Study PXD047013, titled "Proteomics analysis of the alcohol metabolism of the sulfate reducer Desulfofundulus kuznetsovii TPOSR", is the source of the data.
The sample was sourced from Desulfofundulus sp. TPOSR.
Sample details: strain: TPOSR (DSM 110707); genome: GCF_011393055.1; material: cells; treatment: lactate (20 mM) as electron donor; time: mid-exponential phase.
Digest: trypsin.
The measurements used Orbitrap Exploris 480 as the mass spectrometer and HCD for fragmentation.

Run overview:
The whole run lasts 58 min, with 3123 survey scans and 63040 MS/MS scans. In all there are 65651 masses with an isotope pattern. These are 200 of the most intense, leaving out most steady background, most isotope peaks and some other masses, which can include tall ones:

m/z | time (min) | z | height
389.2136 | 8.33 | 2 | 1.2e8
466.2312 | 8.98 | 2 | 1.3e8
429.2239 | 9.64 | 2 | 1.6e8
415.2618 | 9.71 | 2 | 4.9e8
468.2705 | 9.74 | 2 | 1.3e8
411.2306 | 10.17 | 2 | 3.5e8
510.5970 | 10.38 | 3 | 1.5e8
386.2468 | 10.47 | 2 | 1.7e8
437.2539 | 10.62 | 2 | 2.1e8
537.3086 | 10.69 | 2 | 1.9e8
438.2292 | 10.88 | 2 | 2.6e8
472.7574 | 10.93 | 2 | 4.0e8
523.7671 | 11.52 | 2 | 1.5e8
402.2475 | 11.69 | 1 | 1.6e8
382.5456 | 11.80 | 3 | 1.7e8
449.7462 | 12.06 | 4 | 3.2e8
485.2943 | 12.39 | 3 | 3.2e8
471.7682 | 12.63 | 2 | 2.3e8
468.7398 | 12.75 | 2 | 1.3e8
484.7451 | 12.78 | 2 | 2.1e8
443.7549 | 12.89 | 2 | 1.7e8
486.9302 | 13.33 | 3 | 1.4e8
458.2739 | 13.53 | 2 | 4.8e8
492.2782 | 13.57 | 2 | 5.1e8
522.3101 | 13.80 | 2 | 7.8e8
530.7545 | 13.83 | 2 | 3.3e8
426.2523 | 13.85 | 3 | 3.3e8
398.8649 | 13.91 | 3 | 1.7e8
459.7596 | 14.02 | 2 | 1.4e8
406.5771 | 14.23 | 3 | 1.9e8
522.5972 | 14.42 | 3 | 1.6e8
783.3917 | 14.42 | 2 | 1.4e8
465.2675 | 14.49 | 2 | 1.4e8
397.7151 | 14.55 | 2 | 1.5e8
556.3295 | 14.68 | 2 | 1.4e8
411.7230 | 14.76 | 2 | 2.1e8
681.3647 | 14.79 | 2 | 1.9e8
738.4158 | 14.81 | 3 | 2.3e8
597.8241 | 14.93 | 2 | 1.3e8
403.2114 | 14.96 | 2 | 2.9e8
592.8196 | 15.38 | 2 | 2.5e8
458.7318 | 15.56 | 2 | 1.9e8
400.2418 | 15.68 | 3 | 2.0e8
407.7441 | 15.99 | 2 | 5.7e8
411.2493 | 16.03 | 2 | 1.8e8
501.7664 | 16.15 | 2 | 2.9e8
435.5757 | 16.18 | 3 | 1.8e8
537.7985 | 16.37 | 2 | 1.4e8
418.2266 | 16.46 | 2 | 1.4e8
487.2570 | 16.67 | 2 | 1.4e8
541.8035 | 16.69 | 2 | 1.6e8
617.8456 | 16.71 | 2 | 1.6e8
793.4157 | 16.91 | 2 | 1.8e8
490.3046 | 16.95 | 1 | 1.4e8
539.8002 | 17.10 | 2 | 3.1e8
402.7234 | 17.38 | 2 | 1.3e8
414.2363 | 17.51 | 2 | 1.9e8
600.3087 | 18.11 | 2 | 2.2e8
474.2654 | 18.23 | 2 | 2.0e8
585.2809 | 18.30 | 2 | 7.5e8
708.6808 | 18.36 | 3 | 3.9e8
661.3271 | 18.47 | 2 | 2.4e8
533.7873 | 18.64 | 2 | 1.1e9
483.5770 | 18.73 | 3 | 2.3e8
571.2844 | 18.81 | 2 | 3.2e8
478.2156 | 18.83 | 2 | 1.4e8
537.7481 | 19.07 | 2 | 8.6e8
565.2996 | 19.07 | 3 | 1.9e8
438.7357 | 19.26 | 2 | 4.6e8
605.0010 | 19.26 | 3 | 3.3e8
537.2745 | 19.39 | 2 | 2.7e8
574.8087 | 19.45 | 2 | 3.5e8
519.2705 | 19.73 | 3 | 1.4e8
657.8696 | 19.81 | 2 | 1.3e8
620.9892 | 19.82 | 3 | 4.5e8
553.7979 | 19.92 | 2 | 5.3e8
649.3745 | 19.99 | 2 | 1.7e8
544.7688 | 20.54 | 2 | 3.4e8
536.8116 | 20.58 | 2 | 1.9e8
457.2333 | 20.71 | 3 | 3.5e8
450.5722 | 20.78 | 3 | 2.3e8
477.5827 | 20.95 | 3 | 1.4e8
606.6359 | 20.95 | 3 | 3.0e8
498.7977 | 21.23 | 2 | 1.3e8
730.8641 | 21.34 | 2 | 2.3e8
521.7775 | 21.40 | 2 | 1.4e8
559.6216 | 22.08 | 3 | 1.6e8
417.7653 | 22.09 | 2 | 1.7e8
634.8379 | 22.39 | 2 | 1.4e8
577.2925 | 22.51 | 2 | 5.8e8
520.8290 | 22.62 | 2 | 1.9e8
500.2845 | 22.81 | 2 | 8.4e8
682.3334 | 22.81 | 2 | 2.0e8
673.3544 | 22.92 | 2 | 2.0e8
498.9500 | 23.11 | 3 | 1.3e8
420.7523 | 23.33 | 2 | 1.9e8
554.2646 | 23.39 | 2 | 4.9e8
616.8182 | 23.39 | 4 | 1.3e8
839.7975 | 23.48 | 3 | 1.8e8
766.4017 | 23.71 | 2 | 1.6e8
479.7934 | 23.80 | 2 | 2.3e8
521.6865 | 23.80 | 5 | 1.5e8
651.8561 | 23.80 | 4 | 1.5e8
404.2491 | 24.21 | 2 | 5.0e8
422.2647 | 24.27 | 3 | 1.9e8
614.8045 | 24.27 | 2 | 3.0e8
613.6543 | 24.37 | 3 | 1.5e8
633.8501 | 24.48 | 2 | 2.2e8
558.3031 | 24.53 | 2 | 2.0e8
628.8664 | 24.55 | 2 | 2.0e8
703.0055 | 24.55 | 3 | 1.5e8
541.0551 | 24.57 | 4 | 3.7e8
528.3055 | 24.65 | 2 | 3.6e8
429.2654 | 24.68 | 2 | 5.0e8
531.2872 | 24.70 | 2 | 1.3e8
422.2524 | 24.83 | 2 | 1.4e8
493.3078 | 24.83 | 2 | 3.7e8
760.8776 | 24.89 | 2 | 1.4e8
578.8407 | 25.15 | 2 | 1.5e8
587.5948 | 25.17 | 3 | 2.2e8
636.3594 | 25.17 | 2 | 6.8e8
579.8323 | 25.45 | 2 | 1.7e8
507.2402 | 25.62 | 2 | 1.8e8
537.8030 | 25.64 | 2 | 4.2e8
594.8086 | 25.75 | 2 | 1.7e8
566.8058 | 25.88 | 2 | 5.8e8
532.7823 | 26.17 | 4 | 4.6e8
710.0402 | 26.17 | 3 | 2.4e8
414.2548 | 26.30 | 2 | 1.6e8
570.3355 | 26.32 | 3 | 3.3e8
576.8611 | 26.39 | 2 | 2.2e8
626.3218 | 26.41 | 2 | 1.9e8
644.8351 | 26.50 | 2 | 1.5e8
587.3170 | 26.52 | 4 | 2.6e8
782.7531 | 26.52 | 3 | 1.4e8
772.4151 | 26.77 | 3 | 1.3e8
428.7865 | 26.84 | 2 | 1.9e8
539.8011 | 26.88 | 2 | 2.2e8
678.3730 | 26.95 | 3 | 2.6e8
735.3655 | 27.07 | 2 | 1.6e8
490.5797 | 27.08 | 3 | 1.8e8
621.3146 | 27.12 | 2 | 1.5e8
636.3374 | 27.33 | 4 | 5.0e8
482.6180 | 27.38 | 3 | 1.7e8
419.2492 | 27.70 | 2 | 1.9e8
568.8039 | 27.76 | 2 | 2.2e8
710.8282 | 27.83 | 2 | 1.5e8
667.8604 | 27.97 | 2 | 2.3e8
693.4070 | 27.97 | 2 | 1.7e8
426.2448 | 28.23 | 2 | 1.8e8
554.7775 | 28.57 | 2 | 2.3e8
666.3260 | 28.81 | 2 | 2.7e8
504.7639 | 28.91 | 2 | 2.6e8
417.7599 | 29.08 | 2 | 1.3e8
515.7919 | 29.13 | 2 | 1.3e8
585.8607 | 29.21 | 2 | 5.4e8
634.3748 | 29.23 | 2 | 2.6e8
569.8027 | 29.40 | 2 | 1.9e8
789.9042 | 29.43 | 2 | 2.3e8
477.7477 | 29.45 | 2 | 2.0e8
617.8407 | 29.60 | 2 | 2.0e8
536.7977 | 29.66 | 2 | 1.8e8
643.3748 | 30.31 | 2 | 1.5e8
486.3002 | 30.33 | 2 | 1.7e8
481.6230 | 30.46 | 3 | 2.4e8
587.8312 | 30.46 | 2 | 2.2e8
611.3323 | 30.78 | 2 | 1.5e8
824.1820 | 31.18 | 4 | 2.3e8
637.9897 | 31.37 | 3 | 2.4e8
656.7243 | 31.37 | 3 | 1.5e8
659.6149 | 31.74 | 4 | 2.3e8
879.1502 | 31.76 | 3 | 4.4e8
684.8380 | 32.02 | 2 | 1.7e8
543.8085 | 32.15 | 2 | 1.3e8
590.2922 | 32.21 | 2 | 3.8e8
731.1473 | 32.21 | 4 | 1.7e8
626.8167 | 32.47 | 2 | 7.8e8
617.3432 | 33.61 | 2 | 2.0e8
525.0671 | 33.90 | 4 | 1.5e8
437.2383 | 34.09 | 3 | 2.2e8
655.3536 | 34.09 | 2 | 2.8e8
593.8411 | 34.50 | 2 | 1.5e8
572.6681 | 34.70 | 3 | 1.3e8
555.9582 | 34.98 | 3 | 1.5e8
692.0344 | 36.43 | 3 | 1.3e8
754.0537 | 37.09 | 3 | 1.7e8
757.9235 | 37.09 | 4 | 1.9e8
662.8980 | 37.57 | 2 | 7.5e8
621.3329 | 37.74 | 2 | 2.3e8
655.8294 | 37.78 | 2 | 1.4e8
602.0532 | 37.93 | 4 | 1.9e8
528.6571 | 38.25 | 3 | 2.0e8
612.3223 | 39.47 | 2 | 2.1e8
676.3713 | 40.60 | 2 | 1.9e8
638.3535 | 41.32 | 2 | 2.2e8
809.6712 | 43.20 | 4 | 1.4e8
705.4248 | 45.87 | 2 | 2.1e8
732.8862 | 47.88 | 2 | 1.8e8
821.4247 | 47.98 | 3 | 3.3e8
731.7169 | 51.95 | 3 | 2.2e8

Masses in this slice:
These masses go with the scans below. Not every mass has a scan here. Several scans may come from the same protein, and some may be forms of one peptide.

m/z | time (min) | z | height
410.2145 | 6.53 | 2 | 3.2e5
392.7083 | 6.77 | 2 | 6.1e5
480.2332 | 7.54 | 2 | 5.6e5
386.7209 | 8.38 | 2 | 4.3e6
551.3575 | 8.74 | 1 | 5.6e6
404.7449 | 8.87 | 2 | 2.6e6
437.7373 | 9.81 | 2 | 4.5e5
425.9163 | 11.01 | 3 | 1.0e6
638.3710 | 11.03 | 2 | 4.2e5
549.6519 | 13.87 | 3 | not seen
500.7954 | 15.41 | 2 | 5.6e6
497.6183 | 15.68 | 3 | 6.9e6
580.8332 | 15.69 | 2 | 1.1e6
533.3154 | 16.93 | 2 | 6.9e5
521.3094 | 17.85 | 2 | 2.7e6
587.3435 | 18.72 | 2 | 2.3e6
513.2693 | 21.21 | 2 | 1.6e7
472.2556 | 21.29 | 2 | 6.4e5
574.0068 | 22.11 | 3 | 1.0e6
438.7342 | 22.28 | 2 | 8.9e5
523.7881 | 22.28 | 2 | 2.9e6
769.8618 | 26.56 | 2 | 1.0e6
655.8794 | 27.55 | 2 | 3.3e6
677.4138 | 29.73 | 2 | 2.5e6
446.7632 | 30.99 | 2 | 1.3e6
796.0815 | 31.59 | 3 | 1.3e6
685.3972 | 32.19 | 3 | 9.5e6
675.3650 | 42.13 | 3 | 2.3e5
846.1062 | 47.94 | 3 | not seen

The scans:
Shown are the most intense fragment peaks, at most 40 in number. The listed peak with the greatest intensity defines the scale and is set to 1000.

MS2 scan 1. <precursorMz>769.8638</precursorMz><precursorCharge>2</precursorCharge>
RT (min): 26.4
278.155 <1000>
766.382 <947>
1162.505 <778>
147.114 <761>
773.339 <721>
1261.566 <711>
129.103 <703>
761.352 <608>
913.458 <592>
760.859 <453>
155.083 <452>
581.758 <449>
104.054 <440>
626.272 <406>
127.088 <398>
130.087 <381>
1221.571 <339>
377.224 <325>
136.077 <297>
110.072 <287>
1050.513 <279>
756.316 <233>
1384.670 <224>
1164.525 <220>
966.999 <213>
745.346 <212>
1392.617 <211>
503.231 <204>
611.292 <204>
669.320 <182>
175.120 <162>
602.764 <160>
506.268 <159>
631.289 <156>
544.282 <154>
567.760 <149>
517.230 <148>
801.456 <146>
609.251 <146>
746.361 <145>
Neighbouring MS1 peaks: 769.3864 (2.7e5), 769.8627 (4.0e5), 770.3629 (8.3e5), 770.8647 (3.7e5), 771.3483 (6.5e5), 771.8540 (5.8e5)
Matched peaks: y2 = 278.155, y6 = 766.382, b10 = 1162.505, y1 = 147.114, b7 = 773.339, b11 = 1261.566, y1-H2O = 129.103, prec-NH3²⁺ = 761.352, y7 = 913.458, prec-H2O²⁺ = 760.859, b2 = 155.083, b10²⁺ = 581.758, imm. M = 104.054, b6 = 626.272, a2 = 127.088, y1-NH3 = 130.087, y10 = 1221.571, y3 = 377.224, imm. Y = 136.077, imm. H = 110.072, y8 = 1050.513, b7-NH3 = 756.316, a7 = 745.346, b12 = 1392.617, y10²⁺ = 611.292, y5 = 669.320, y4 = 506.268, b11²⁺ = 631.289, b9²⁺ = 517.230, b6-NH3 = 609.251
Peptide: GPYGNHFPYEVMK
Confidence: 99%

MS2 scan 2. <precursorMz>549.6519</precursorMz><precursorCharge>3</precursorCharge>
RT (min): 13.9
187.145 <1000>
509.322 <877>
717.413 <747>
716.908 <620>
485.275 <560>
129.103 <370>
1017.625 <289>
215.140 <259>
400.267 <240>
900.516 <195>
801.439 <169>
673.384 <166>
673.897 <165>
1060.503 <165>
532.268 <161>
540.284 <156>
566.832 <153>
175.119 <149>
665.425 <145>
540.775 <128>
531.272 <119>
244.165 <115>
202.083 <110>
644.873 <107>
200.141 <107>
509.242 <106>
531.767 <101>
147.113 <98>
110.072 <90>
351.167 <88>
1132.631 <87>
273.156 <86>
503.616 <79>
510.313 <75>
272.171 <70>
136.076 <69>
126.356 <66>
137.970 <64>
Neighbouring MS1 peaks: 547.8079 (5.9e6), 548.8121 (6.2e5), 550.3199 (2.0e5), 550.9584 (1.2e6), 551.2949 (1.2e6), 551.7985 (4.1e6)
Matched peaks: a2 = 187.145, y9²⁺ = 509.322, y14²⁺ iso1 = 717.413, y14²⁺ = 716.908, y9 = 1017.625, b2 = 215.140, y3 = 400.267, y13²⁺ = 673.384, y10²⁺ = 566.832, y1 = 175.119, y5 = 665.425, int(SGG) = 202.083, y12²⁺ = 644.873, imm. H = 110.072
Peptide: TLSGGVDPAALHKPKR
Confidence: 99%

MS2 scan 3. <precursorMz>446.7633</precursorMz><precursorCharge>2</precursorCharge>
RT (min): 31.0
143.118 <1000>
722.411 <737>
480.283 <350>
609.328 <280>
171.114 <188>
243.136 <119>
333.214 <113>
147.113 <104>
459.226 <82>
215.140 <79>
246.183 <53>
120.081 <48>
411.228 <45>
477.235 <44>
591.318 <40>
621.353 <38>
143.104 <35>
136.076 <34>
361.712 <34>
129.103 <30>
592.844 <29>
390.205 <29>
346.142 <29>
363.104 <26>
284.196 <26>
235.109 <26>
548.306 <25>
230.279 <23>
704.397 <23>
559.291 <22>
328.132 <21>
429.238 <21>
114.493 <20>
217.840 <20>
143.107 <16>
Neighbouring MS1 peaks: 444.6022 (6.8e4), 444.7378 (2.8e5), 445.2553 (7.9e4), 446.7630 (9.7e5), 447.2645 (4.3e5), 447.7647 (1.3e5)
Matched peaks: a2 = 143.118, y6 = 722.411, y4 = 480.283, y5 = 609.328, b2 = 171.114, int(LE) = 243.136, y3 = 333.214, y1 = 147.113, int(LE-CO) = 215.140, y2 = 246.183, imm. F = 120.081, int(LEFS) = 477.235, y5-H2O = 591.318, y6²⁺ = 361.712, y1-H2O = 129.103, int(LEF) = 390.205, b3 = 284.196, int(FS) = 235.109, y6-H2O = 704.397
Peptide: GLLEFSVK
Confidence: 50%
Lower-ranked matches: GILEFSVK (50%)
Mass alone cannot separate the I and L versions.

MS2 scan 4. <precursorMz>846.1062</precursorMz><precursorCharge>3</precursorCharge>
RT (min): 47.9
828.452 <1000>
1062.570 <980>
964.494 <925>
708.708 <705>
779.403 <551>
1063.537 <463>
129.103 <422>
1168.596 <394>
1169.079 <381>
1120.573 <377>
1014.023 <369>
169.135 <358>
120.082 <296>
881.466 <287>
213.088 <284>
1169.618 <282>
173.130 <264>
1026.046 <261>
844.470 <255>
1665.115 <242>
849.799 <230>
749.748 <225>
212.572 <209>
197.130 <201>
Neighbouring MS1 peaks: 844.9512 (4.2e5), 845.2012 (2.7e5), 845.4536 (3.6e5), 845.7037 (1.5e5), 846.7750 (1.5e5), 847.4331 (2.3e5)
Matched peaks: none
Peptide: unassigned

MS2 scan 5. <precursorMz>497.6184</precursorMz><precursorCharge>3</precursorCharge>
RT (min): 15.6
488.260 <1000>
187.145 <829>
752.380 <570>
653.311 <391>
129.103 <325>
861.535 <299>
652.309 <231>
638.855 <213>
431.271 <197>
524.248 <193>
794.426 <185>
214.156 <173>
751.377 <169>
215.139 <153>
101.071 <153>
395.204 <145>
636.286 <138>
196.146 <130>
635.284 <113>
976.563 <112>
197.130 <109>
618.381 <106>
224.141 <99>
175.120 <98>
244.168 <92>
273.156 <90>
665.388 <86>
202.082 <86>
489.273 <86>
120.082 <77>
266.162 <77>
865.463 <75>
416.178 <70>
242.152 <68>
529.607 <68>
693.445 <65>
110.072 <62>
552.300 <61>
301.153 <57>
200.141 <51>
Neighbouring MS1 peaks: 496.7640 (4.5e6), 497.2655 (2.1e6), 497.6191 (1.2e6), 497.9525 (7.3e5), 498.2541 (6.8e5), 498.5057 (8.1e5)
Relative to scan 2, this peptide measures about 156.10 Da lighter. Recurring here: scan 2's b2. Moved by the same mass, divided by the ion's charge: scan 2's y3 to 244.168 (y2 here), y9 to 861.535 (y8 here), y9²⁺ to 431.271 (y8²⁺ here), y14²⁺ to 638.855 (y13²⁺ here).
Matched peaks: a2 = 187.145, y1-H2O = 129.103, y8 = 861.535, y13²⁺ = 638.855, y8²⁺ = 431.271, b2 = 215.139, y9 = 976.563, b2-H2O = 197.130, y2 = 244.168, int(SGG) = 202.082, y6 = 693.445, imm. H = 110.072, int(SGGV) = 301.153
Peptide: TLSGGVDPAALHKPK
Confidence: 90%

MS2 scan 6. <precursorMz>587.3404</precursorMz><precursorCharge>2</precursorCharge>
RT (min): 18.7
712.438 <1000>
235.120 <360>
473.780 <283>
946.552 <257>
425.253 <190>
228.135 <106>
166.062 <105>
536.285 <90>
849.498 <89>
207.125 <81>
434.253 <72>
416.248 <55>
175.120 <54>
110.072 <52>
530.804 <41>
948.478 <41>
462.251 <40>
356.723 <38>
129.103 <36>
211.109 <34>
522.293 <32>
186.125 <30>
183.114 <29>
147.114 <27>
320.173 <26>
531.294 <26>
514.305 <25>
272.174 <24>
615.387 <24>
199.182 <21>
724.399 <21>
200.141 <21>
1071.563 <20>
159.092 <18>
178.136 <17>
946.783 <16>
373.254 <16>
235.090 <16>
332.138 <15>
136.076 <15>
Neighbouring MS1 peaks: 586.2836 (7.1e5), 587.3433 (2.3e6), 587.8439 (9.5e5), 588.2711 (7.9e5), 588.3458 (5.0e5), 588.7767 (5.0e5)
Matched peaks: y6 = 712.438, int(PH) = 235.120, y8²⁺ = 473.780, y8 = 946.552, y7²⁺ = 425.253, b2 = 228.135, y7 = 849.498, int(PH-CO) = 207.125, a4 = 434.253, y7-H2O²⁺ = 416.248, y1 = 175.120, imm. H = 110.072, y9²⁺ = 530.804, b4 = 462.251, y6²⁺ = 356.723, b2-NH3 = 211.109, y9-NH3²⁺ = 522.293, y5 = 615.387, a2 = 200.141, y3 = 373.254
Peptide: INPHPLEVVR
Confidence: 90%

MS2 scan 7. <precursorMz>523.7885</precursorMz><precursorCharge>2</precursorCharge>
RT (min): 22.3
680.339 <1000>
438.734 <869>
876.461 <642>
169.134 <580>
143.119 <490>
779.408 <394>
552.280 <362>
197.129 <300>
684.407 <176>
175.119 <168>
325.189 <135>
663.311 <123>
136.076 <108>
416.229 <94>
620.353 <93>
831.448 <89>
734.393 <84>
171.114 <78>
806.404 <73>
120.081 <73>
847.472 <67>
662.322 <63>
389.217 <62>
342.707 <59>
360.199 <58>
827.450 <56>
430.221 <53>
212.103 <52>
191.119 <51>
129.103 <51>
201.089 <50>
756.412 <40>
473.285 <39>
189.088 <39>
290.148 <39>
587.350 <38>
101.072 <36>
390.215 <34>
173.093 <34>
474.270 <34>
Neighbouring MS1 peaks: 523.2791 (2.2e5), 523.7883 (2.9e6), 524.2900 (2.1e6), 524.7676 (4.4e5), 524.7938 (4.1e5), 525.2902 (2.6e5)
Matched peaks: y5 = 680.339, y7²⁺ = 438.734, y7 = 876.461, int(PV-CO) = 169.134, a2 = 143.119, y6 = 779.408, y4 = 552.280, int(PV) = 197.129, y1 = 175.119, int(PVQ) = 325.189, y5-NH3 = 663.311, imm. Y = 136.076, b2 = 171.114, y5-H2O = 662.322, y3 = 389.217, y7-NH3²⁺ = 430.221, y2 = 290.148, imm. Q = 101.072
Peptide: GIPVQYVDR
Confidence: 99%

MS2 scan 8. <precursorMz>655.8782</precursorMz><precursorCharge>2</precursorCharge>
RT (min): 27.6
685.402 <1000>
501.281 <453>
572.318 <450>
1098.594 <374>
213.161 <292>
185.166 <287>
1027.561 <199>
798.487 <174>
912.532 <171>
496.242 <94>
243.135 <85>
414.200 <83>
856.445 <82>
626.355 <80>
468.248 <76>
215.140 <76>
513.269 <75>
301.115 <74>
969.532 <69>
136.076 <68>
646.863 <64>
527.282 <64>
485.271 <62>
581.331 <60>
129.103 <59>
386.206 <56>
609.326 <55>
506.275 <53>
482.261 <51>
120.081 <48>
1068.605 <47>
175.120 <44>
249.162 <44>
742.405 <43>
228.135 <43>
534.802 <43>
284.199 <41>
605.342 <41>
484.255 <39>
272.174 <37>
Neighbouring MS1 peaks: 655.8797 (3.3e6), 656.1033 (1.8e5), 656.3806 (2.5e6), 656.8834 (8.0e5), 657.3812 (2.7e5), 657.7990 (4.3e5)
Matched peaks: y7 = 685.402, y5 = 501.281, y6 = 572.318, y11 = 1098.594, b2 = 213.161, a2 = 185.166, y10 = 1027.561, y8 = 798.487, y9 = 912.532, b5-NH3 = 496.242, int(LADN) = 414.200, b6 = 626.355, b5 = 513.269, int(ADN) = 301.115, a5 = 485.271, b6-NH3 = 609.326, y1 = 175.120, int(NI) = 228.135, b3 = 284.199, y5-NH3 = 484.255
Peptide: VLADNILAPAGTR
Confidence: 99%

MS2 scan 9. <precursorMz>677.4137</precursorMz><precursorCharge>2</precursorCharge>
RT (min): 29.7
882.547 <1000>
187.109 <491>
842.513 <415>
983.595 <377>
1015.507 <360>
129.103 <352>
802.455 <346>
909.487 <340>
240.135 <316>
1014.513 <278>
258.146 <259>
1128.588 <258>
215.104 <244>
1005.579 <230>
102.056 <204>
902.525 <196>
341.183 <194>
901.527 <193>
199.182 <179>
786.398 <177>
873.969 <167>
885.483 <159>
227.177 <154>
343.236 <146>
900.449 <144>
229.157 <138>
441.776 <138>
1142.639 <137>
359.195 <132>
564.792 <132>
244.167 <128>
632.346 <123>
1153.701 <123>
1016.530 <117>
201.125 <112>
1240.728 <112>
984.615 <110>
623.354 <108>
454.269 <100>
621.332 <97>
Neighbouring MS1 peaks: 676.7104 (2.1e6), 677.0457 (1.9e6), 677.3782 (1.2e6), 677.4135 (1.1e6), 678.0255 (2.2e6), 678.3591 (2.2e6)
Matched peaks: y8 = 882.547, y9 = 983.595, y1-H2O = 129.103, b3-H2O = 240.135, b3 = 258.146, y8²⁺ = 441.776, int(SGLT) = 359.195, y11 = 1153.701, b2 = 201.125, y12 = 1240.728, int(PVQANI) = 623.354, b5-H2O = 454.269
Peptide: ISGLTPVQANILK
Confidence: 90%

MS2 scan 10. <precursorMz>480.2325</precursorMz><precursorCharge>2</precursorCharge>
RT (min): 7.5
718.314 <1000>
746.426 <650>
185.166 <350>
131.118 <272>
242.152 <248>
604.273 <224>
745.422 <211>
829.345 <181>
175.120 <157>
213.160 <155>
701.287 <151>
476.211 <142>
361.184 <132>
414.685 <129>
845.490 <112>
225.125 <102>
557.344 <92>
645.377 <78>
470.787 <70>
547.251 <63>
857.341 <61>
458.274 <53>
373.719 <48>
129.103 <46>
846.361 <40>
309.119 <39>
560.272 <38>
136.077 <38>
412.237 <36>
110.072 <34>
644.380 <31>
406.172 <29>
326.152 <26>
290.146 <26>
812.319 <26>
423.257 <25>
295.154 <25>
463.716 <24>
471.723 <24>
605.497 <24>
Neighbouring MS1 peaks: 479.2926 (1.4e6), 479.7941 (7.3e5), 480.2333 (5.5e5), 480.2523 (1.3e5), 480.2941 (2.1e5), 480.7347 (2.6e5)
Matched peaks: y7 = 718.314, b2 = 242.152, y6 = 604.273, y8-NH3 = 829.345, y1 = 175.120, y7-NH3 = 701.287, y4 = 476.211, y3 = 361.184, y8-H2O²⁺ = 414.685, b2-NH3 = 225.125, y5 = 547.251, y8 = 846.361, y2 = 290.146, prec-NH3²⁺ = 471.723
Peptide: LQNGADADR
Confidence: 99%

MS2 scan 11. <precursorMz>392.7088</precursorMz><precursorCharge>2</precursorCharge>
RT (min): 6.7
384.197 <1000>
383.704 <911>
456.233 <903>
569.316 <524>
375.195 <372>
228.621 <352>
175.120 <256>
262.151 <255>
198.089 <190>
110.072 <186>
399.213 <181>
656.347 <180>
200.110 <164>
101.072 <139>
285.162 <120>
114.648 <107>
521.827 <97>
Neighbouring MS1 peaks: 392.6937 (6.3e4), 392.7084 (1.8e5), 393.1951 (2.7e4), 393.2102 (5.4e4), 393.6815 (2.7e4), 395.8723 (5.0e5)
Matched peaks: prec-NH3²⁺ = 384.197, prec-H2O²⁺ = 383.704, y4 = 456.233, y5 = 569.316, y4²⁺ = 228.621, y1 = 175.120, y2 = 262.151, b2-H2O = 198.089, imm. H = 110.072, y3 = 399.213, y6 = 656.347, a1 = 101.072, y5²⁺ = 285.162
Peptide: QSLGHSR
Confidence: 99%

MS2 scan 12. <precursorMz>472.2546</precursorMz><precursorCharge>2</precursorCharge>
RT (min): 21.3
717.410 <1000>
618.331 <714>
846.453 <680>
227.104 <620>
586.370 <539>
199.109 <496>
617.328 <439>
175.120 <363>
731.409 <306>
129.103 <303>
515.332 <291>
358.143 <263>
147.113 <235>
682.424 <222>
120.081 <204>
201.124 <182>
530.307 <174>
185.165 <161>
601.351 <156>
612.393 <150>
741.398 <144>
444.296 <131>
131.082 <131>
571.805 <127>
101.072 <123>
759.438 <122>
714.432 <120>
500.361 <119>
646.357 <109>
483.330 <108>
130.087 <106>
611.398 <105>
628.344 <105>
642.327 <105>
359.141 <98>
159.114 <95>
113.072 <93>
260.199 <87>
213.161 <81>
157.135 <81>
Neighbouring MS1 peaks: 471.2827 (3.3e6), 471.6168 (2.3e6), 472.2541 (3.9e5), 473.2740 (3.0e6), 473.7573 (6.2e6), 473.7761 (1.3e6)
Matched peaks: y7 = 717.410, y8 = 846.453, b2 = 227.104, y6 = 586.370, a2 = 199.109, y1 = 175.120, y5 = 515.332, b3 = 358.143, y4 = 444.296
Peptide: PEMAAVVAR
Confidence: 90%

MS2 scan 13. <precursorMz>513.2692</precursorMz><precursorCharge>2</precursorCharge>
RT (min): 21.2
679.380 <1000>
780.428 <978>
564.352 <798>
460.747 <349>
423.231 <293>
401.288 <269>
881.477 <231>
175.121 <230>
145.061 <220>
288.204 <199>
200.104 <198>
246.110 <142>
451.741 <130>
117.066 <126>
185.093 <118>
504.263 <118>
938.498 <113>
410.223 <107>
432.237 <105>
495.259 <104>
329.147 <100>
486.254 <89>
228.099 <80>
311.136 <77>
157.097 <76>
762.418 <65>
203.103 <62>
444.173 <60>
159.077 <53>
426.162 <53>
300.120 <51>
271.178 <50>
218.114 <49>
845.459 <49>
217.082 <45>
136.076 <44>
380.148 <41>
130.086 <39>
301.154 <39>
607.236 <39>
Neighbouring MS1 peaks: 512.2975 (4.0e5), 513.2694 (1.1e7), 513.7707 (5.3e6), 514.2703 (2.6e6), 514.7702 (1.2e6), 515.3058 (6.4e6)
Matched peaks: y5 = 679.380, y6 = 780.428, y4 = 564.352, y8-H2O²⁺ = 460.747, y3 = 401.288, y7 = 881.477, y1 = 175.121, b2 = 145.061, y2 = 288.204, b3 = 246.110, a2 = 117.066, int(TT-H2O) = 185.093, prec-H2O²⁺ = 504.263, y8 = 938.498, y7-H2O²⁺ = 432.237, b4-H2O = 329.147, b3-H2O = 228.099, y6-H2O = 762.418, int(TT) = 203.103, b5-H2O = 444.173, int(GT) = 159.077, y2-NH3 = 271.178, a3 = 218.114, int(TD) = 217.082, imm. Y = 136.076, int(TDY) = 380.148, b6-H2O = 607.236
Peptide: SGTTDYIIR
Confidence: 99%

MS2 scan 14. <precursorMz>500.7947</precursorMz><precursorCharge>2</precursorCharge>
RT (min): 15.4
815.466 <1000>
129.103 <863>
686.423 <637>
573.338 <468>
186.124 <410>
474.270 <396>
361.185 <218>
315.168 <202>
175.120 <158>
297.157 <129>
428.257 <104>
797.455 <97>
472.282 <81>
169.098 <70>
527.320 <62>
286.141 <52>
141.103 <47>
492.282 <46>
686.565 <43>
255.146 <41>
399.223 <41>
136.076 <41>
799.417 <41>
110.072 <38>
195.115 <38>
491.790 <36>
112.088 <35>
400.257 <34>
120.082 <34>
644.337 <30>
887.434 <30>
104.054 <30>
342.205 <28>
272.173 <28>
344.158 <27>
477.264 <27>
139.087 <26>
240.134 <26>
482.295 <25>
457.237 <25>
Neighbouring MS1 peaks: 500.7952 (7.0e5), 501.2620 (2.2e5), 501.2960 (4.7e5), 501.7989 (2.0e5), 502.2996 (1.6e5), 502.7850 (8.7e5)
Matched peaks: y7 = 815.466, y6 = 686.423, y5 = 573.338, b2 = 186.124, y4 = 474.270, y3 = 361.185, b3 = 315.168, y1 = 175.120, b3-H2O = 297.157, b4 = 428.257, y7-H2O = 797.455, y8²⁺ = 472.282, b2-NH3 = 169.098, b5 = 527.320, prec-NH3²⁺ = 492.282, int(VLGE) = 399.223, prec-H2O²⁺ = 491.790, imm. R-NH3 = 112.088, a4 = 400.257, int(ELV) = 342.205, y3-NH3 = 344.158
Peptide: GKELVLGER
Confidence: 99%

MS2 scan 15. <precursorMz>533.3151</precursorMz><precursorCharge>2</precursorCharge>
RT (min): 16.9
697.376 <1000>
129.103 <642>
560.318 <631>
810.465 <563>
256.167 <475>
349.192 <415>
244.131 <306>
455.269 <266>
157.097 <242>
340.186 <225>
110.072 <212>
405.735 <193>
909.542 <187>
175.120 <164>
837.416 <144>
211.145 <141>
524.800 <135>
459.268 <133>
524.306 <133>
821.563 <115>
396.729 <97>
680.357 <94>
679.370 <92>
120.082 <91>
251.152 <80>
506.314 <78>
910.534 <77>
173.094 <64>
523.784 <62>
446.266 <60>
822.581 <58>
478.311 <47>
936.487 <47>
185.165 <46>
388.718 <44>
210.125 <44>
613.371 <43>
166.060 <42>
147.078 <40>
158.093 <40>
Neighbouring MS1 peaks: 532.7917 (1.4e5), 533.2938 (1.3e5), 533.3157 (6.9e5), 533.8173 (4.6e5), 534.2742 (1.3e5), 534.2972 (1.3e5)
Matched peaks: y6 = 697.376, a2 = 129.103, y5 = 560.318, y7 = 810.465, b3 = 256.167, y6²⁺ = 349.192, y8²⁺ = 455.269, b2 = 157.097, y6-H2O²⁺ = 340.186, imm. H = 110.072, y7²⁺ = 405.735, y8 = 909.542, y1 = 175.120, prec-NH3²⁺ = 524.800, y4 = 459.268, prec-H2O²⁺ = 524.306, y7-H2O²⁺ = 396.729, y6-NH3 = 680.357, y6-H2O = 679.370, int(LH) = 251.152, b5 = 506.314, y8-H2O²⁺ = 446.266, y1-NH3 = 158.093
Peptide: GVVLHTNLGR
Confidence: 99%

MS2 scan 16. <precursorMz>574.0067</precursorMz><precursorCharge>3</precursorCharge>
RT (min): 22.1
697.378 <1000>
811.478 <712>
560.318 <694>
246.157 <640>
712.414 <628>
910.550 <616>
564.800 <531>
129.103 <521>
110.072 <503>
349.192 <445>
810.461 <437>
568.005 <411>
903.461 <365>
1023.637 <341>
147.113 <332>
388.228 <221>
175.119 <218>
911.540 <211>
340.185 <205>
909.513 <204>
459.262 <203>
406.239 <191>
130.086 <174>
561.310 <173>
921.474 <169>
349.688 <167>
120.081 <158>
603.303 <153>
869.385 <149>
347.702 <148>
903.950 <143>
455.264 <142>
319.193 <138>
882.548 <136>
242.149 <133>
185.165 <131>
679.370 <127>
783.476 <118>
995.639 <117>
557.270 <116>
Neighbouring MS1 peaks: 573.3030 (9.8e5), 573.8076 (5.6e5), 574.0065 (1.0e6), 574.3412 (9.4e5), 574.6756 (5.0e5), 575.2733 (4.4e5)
Compared with scan 15, the neutral mass is about 654.38 Da heavier. The peaks in common include that scan's y1, y4, y5, y6, y6²⁺, y7 and y8²⁺. Moved by the same mass: scan 15's b2 to 811.478 (b8 here), b3 to 910.550 (b9 here).
Matched peaks: y6 = 697.378, b8 = 811.478, y5 = 560.318, b7 = 712.414, b9 = 910.550, imm. H = 110.072, y6²⁺ = 349.192, y7 = 810.461, prec-H2O³⁺ = 568.005, b10 = 1023.637, y1 = 175.119, y6-H2O²⁺ = 340.185, y4 = 459.262, b8²⁺ = 406.239, b2-NH3²⁺ = 120.081, b7-H2O²⁺ = 347.702, y8²⁺ = 455.264, b6-H2O²⁺ = 319.193, y6-H2O = 679.370, a10 = 995.639
Peptide: RVINATGVVLHTNLGR
Confidence: 90%

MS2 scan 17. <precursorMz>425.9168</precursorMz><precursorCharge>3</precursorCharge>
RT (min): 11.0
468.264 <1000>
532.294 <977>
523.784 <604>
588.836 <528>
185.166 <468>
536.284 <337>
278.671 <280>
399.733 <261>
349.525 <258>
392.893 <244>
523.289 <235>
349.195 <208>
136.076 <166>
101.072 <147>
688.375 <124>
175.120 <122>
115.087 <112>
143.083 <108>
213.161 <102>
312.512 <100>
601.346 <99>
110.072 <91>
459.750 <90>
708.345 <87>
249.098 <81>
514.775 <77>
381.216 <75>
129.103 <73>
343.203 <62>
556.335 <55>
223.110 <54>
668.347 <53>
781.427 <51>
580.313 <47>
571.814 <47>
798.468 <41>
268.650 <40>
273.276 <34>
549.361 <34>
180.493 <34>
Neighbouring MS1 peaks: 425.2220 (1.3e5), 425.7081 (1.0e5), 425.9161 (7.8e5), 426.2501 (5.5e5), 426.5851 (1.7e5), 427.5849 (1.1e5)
Matched peaks: y8²⁺ = 468.264, y9²⁺ = 532.294, y9-NH3²⁺ = 523.784, y10²⁺ = 588.836, a2 = 185.166, y5²⁺ = 278.671, y7²⁺ = 399.733, y10³⁺ = 392.893, y9-H2O²⁺ = 523.289, imm. Q = 101.072, y1 = 175.120, b2 = 213.161, y8³⁺ = 312.512, imm. H = 110.072, y8-NH3²⁺ = 459.750, y5 = 556.335, y6-NH3 = 668.347, y7 = 798.468
Peptide: VLQHLEGRPAR
Confidence: 99%

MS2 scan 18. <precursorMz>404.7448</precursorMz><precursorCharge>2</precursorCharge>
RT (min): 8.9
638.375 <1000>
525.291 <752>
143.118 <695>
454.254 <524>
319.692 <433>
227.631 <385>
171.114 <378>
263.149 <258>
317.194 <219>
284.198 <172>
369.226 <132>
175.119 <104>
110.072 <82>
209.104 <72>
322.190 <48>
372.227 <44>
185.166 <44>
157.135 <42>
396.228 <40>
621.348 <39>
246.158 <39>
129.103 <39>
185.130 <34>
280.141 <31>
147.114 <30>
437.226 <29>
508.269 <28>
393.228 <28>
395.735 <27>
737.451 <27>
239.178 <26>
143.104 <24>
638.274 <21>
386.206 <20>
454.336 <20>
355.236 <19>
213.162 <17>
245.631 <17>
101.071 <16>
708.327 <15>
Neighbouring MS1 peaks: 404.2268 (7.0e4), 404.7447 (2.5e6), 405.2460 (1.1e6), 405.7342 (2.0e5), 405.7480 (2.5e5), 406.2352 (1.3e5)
Matched peaks: y6 = 638.375, y5 = 525.291, a2 = 143.118, y4 = 454.254, y6²⁺ = 319.692, y4²⁺ = 227.631, b2 = 171.114, y5²⁺ = 263.149, y3 = 317.194, b3 = 284.198, y7²⁺ = 369.226, y1 = 175.119, imm. H = 110.072, int(AH) = 209.104, int(LAH) = 322.190, int(VL-CO) = 185.166, int(LA-CO) = 157.135, prec-NH3²⁺ = 396.228, y6-NH3 = 621.348, y2 = 246.158, int(LA) = 185.130, int(AHA) = 280.141, y4-NH3 = 437.226, y5-NH3 = 508.269, int(LAHA) = 393.228, y7 = 737.451, b4 = 355.236, int(VL) = 213.162
Peptide: AVLAHAAR
Confidence: 99%

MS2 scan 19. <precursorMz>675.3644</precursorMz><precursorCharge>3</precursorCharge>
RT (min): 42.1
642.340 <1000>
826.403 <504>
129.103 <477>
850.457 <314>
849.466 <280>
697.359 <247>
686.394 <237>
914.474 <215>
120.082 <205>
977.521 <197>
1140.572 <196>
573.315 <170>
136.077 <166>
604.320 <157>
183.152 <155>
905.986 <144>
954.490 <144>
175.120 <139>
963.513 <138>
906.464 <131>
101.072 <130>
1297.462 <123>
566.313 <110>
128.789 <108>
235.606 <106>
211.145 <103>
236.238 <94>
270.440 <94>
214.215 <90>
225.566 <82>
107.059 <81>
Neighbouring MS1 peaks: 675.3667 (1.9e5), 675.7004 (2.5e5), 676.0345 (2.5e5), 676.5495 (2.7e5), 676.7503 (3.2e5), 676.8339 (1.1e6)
Matched peaks: y15³⁺ = 642.340, y6 = 826.403, y13²⁺ = 850.457, y5 = 697.359, y14²⁺ = 914.474, imm. F = 120.082, y14-NH3²⁺ = 905.986, y7 = 954.490, y1 = 175.120, imm. Q = 101.072, y4 = 566.313
Peptide: VPQKDIELFKEMLFMR
Confidence: 90%

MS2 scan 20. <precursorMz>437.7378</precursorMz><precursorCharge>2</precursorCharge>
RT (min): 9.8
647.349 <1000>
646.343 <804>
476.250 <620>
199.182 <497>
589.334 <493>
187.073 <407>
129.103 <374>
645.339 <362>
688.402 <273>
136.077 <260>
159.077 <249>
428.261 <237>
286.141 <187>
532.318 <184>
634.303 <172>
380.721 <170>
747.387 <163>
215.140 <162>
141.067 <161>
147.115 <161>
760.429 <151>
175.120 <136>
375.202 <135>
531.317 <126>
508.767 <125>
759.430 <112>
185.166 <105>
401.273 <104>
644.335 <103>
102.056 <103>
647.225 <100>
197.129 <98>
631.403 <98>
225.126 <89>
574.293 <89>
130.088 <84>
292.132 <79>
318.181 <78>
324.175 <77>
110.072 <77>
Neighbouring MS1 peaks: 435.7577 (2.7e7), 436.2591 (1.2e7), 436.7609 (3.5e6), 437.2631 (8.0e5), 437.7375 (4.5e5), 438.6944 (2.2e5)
Matched peaks: y5 = 476.250, y6 = 589.334, b2 = 187.073, y1-H2O = 129.103, y7 = 688.402, a2 = 159.077, b3 = 286.141, y1 = 147.115, y4 = 375.202, imm. E = 102.056, y1-NH3 = 130.088, y3 = 318.181
Peptide: GEVITGNGK
Confidence: 99%

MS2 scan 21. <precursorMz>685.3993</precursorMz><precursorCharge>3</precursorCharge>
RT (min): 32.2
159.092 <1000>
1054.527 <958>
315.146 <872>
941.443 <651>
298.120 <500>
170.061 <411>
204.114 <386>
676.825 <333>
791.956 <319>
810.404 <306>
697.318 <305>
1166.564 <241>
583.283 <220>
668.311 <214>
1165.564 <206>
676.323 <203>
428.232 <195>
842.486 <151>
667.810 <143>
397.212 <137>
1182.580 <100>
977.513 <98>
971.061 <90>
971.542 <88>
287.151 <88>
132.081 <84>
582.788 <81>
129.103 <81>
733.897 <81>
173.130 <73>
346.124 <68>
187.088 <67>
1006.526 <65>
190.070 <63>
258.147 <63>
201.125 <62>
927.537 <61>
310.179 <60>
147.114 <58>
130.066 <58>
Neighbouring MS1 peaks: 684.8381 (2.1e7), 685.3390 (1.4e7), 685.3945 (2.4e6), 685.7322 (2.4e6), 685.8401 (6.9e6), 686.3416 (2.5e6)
Compared with scan 9, the neutral mass is about 700.36 Da heavier. The peaks in common include that scan's b2 and b3. Shifted by that mass, divided by the ion's charge: that scan's y8²⁺ to 791.956 (y14²⁺ here).
Matched peaks: y14²⁺ = 791.956, y15²⁺ = 842.486, y18²⁺ = 971.061, y1-H2O = 129.103, a2 = 173.130, b3 = 258.147, b2 = 201.125, y17²⁺ = 927.537, y1 = 147.114
Peptide: ISGLTPVQANILKQEMLAK
Confidence: 90%
Another precursor seems to contribute: WQIMINGESYK, 2+, precursor 684.84. Ions: y2 = 310.179, b2 = 315.146, y3 = 397.212, b3 = 428.232, y6 = 697.318, y7 = 810.404, y8 = 941.443, y9 = 1054.527

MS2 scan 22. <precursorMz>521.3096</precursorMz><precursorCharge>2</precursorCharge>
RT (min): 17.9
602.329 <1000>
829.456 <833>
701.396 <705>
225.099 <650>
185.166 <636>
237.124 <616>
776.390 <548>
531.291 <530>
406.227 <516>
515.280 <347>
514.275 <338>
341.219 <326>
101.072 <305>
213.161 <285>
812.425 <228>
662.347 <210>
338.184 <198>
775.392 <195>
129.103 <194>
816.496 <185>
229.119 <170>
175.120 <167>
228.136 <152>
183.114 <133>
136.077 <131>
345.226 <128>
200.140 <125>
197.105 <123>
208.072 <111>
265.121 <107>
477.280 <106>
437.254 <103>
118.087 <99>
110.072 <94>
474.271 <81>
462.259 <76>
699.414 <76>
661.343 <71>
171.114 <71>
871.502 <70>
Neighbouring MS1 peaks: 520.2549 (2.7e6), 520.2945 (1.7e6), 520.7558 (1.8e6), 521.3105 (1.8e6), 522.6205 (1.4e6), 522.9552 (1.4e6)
Matched peaks: y6 = 602.329, y8 = 829.456, y7 = 701.396, a2 = 185.166, y5 = 531.291, y8-H2O²⁺ = 406.227, b3 = 341.219, imm. Q = 101.072, b2 = 213.161, y8-NH3 = 812.425, int(EV) = 229.119, y1 = 175.120, int(VQ) = 228.136, y3 = 345.226, int(VQ-CO) = 200.140, y4 = 474.271, int(VA) = 171.114
Peptide: LVQVAGEVAR
Confidence: 99%

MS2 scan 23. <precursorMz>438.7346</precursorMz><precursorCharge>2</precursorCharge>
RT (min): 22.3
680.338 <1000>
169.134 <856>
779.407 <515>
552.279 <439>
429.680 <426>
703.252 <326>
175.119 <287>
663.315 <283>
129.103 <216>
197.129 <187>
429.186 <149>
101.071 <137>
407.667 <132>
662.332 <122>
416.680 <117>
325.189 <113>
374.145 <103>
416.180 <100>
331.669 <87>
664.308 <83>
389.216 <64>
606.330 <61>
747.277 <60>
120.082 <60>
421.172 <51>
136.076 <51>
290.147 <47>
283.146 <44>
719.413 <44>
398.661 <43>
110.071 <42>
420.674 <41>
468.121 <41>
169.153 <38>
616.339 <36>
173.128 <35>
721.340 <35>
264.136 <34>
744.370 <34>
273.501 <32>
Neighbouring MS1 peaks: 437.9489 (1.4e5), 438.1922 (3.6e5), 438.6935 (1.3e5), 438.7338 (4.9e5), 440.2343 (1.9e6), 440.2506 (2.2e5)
Against scan 7, the neutral mass is about 170.11 Da lighter. The two peak together, so the shorter may have broken off the longer in the ion source. Shared peaks include that scan's y1, y2, y3, y4, y5 and y6.
Matched peaks: y5 = 680.338, a2 = 169.134, y6 = 779.407, y4 = 552.279, y1 = 175.119, y5-NH3 = 663.315, b2 = 197.129, imm. Q = 101.071, y5-H2O = 662.332, b3 = 325.189, y5-H2O²⁺ = 331.669, y3 = 389.216, imm. Y = 136.076, y2 = 290.147
Peptide: PVQYVDR
Confidence: 99%

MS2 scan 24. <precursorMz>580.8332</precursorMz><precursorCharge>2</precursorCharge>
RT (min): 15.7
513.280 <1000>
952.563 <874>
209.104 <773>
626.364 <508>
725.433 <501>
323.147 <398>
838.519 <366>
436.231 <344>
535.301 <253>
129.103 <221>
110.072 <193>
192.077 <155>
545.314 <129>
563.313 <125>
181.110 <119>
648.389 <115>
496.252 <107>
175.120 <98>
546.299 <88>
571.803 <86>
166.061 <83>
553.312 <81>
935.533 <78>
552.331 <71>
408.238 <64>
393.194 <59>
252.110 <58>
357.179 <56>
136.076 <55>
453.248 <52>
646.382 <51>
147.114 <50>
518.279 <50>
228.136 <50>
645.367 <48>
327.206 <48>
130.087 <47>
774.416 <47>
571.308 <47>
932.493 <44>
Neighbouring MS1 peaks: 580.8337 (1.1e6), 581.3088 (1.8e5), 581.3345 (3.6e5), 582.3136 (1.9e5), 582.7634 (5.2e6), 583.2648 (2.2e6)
Matched peaks: y5 = 513.280, y9 = 952.563, b2 = 209.104, y6 = 626.364, y7 = 725.433, b3 = 323.147, y8 = 838.519, b4 = 436.231, b5 = 535.301, imm. H = 110.072, y10²⁺ = 545.314, a2 = 181.110, b6 = 648.389, y5-NH3 = 496.252, y1 = 175.120, y9-NH3 = 935.533, a4 = 408.238, int(HN) = 252.110, b5-NH3 = 518.279, int(NL) = 228.136, int(NLV) = 327.206
Peptide: AHNLVIPPSGR
Confidence: 99%

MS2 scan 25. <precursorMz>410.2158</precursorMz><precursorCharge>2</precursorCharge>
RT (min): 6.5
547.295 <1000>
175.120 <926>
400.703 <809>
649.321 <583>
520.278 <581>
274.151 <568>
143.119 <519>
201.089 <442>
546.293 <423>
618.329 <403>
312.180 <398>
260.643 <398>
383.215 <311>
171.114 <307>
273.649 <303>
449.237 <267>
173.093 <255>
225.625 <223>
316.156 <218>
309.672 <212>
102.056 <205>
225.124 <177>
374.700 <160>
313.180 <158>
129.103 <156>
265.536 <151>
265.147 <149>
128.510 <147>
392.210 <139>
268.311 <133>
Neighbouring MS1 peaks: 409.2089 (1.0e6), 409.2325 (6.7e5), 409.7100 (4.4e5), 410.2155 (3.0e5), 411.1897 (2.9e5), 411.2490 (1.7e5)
Matched peaks: y1 = 175.120, y5 = 649.321, y4 = 520.278, a2 = 143.119, y2 = 312.180, y4²⁺ = 260.643, y3 = 383.215, b2 = 171.114, y5-H2O²⁺ = 316.156, imm. E = 102.056, y6²⁺ = 374.700
Peptide: AVEHAHR
Confidence: 98%

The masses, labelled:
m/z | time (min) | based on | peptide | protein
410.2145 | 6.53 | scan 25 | AVEHAHR | Dihydropteroate synthase (A0A1M6DY68)
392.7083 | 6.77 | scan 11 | QSLGHSR | HRNR of Homo sapiens, a contaminant
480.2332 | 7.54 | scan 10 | LQNGADADR | Sigma-B regulation protein RsbU (Phosphoserine phosphatase) (A0A1M6M1P5)
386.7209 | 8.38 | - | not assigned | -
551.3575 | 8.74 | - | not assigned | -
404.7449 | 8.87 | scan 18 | AVLAHAAR | selA
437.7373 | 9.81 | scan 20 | GEVITGNGK | Sigma-B regulation protein RsbU (Phosphoserine phosphatase) (A0A1M6M1P5)
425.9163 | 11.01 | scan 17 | VLQHLEGRPAR | Dihydropteroate synthase (A0A1M6DY68)
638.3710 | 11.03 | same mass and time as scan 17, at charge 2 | VLQHLEGRPAR | Dihydropteroate synthase (A0A1M6DY68)
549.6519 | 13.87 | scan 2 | TLSGGVDPAALHKPKR | rho
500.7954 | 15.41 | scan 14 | GKELVLGER | Dihydropteroate synthase (A0A1M6DY68)
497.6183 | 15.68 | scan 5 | TLSGGVDPAALHKPK | rho
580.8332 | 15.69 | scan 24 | AHNLVIPPSGR | rho
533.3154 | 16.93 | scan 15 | GVVLHTNLGR | selA
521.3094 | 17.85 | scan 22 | LVQVAGEVAR | CoA-binding domain-containing protein (A0A6N7ISN8)
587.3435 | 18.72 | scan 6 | INPHPLEVVR | Sigma-B regulation protein RsbU (Phosphoserine phosphatase) (A0A1M6M1P5)
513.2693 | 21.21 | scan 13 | SGTTDYIIR | secF
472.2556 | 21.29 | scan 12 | PEMAAVVAR | Dihydropteroate synthase (A0A1M6DY68)
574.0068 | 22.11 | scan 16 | RVINATGVVLHTNLGR | selA
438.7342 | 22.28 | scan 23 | PVQYVDR | 23S rRNA (Guanosine2251-2'-O)-methyltransferase (A0A1M6G3F3)
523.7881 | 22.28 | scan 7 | GIPVQYVDR | 23S rRNA (Guanosine2251-2'-O)-methyltransferase (A0A1M6G3F3)
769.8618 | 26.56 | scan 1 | GPYGNHFPYEVMK | Hydrogenase (A0A6N7ITF9)
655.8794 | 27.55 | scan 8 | VLADNILAPAGTR | cbiA
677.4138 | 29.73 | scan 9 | ISGLTPVQANILK | Dihydropteroate synthase (A0A1M6DY68)
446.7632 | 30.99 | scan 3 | GLLEFSVK (I or L uncertain) | Hydrogenase (A0A6N7ITF9)
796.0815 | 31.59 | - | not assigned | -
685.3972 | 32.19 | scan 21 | ISGLTPVQANILKQEMLAK | Dihydropteroate synthase (A0A1M6DY68)
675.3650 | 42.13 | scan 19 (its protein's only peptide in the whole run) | VPQKDIELFKEMLFMR | Acetoin utilization protein AcuA (A0A1M6CIT2) (rests on one peptide)
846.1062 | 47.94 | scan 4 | not assigned | -

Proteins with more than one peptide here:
- Scans 1 and 3: 2 peptides of Hydrogenase (GFC01_14075, A0A6N7ITF9, Desulfofundulus thermobenzoicus). These scans cover residues 73-80 and 102-114 of its 283 residues.
- Scans 2, 5 and 24: 3 peptides of Transcription termination factor Rho (rho, A0A1M6KCL8, Desulfofundulus thermosubterraneus). These scans cover residues 258-284 of its 428 residues.
- Scans 6, 10 and 20: 3 peptides of Sigma-B regulation protein RsbU (Phosphoserine phosphatase) (SAMN02745219_03302, A0A1M6M1P5, Desulfofundulus thermosubterraneus). These scans cover residues 2-10, 75-84 and 194-202 of its 241 residues.
- Scans 7 and 23: 2 peptides of 23S rRNA (Guanosine2251-2'-O)-methyltransferase (SAMN02745219_01612, A0A1M6G3F3, Desulfofundulus thermosubterraneus). These scans cover residues 52-60 of its 256 residues.
- Scans 9, 12, 14, 17, 21 and 25: 6 peptides of Dihydropteroate synthase (SAMN02745219_01051, A0A1M6DY68, Desulfofundulus thermosubterraneus). These scans cover residues 44-62, 115-125, 131-139, 165-171 and 249-257 of its 404 residues.
- Scans 15, 16 and 18: 3 peptides of L-seryl-tRNA(Sec) selenium transferase (selA, A0A1M6J5Z7, Desulfofundulus thermosubterraneus). These scans cover residues 85-108 of its 475 residues.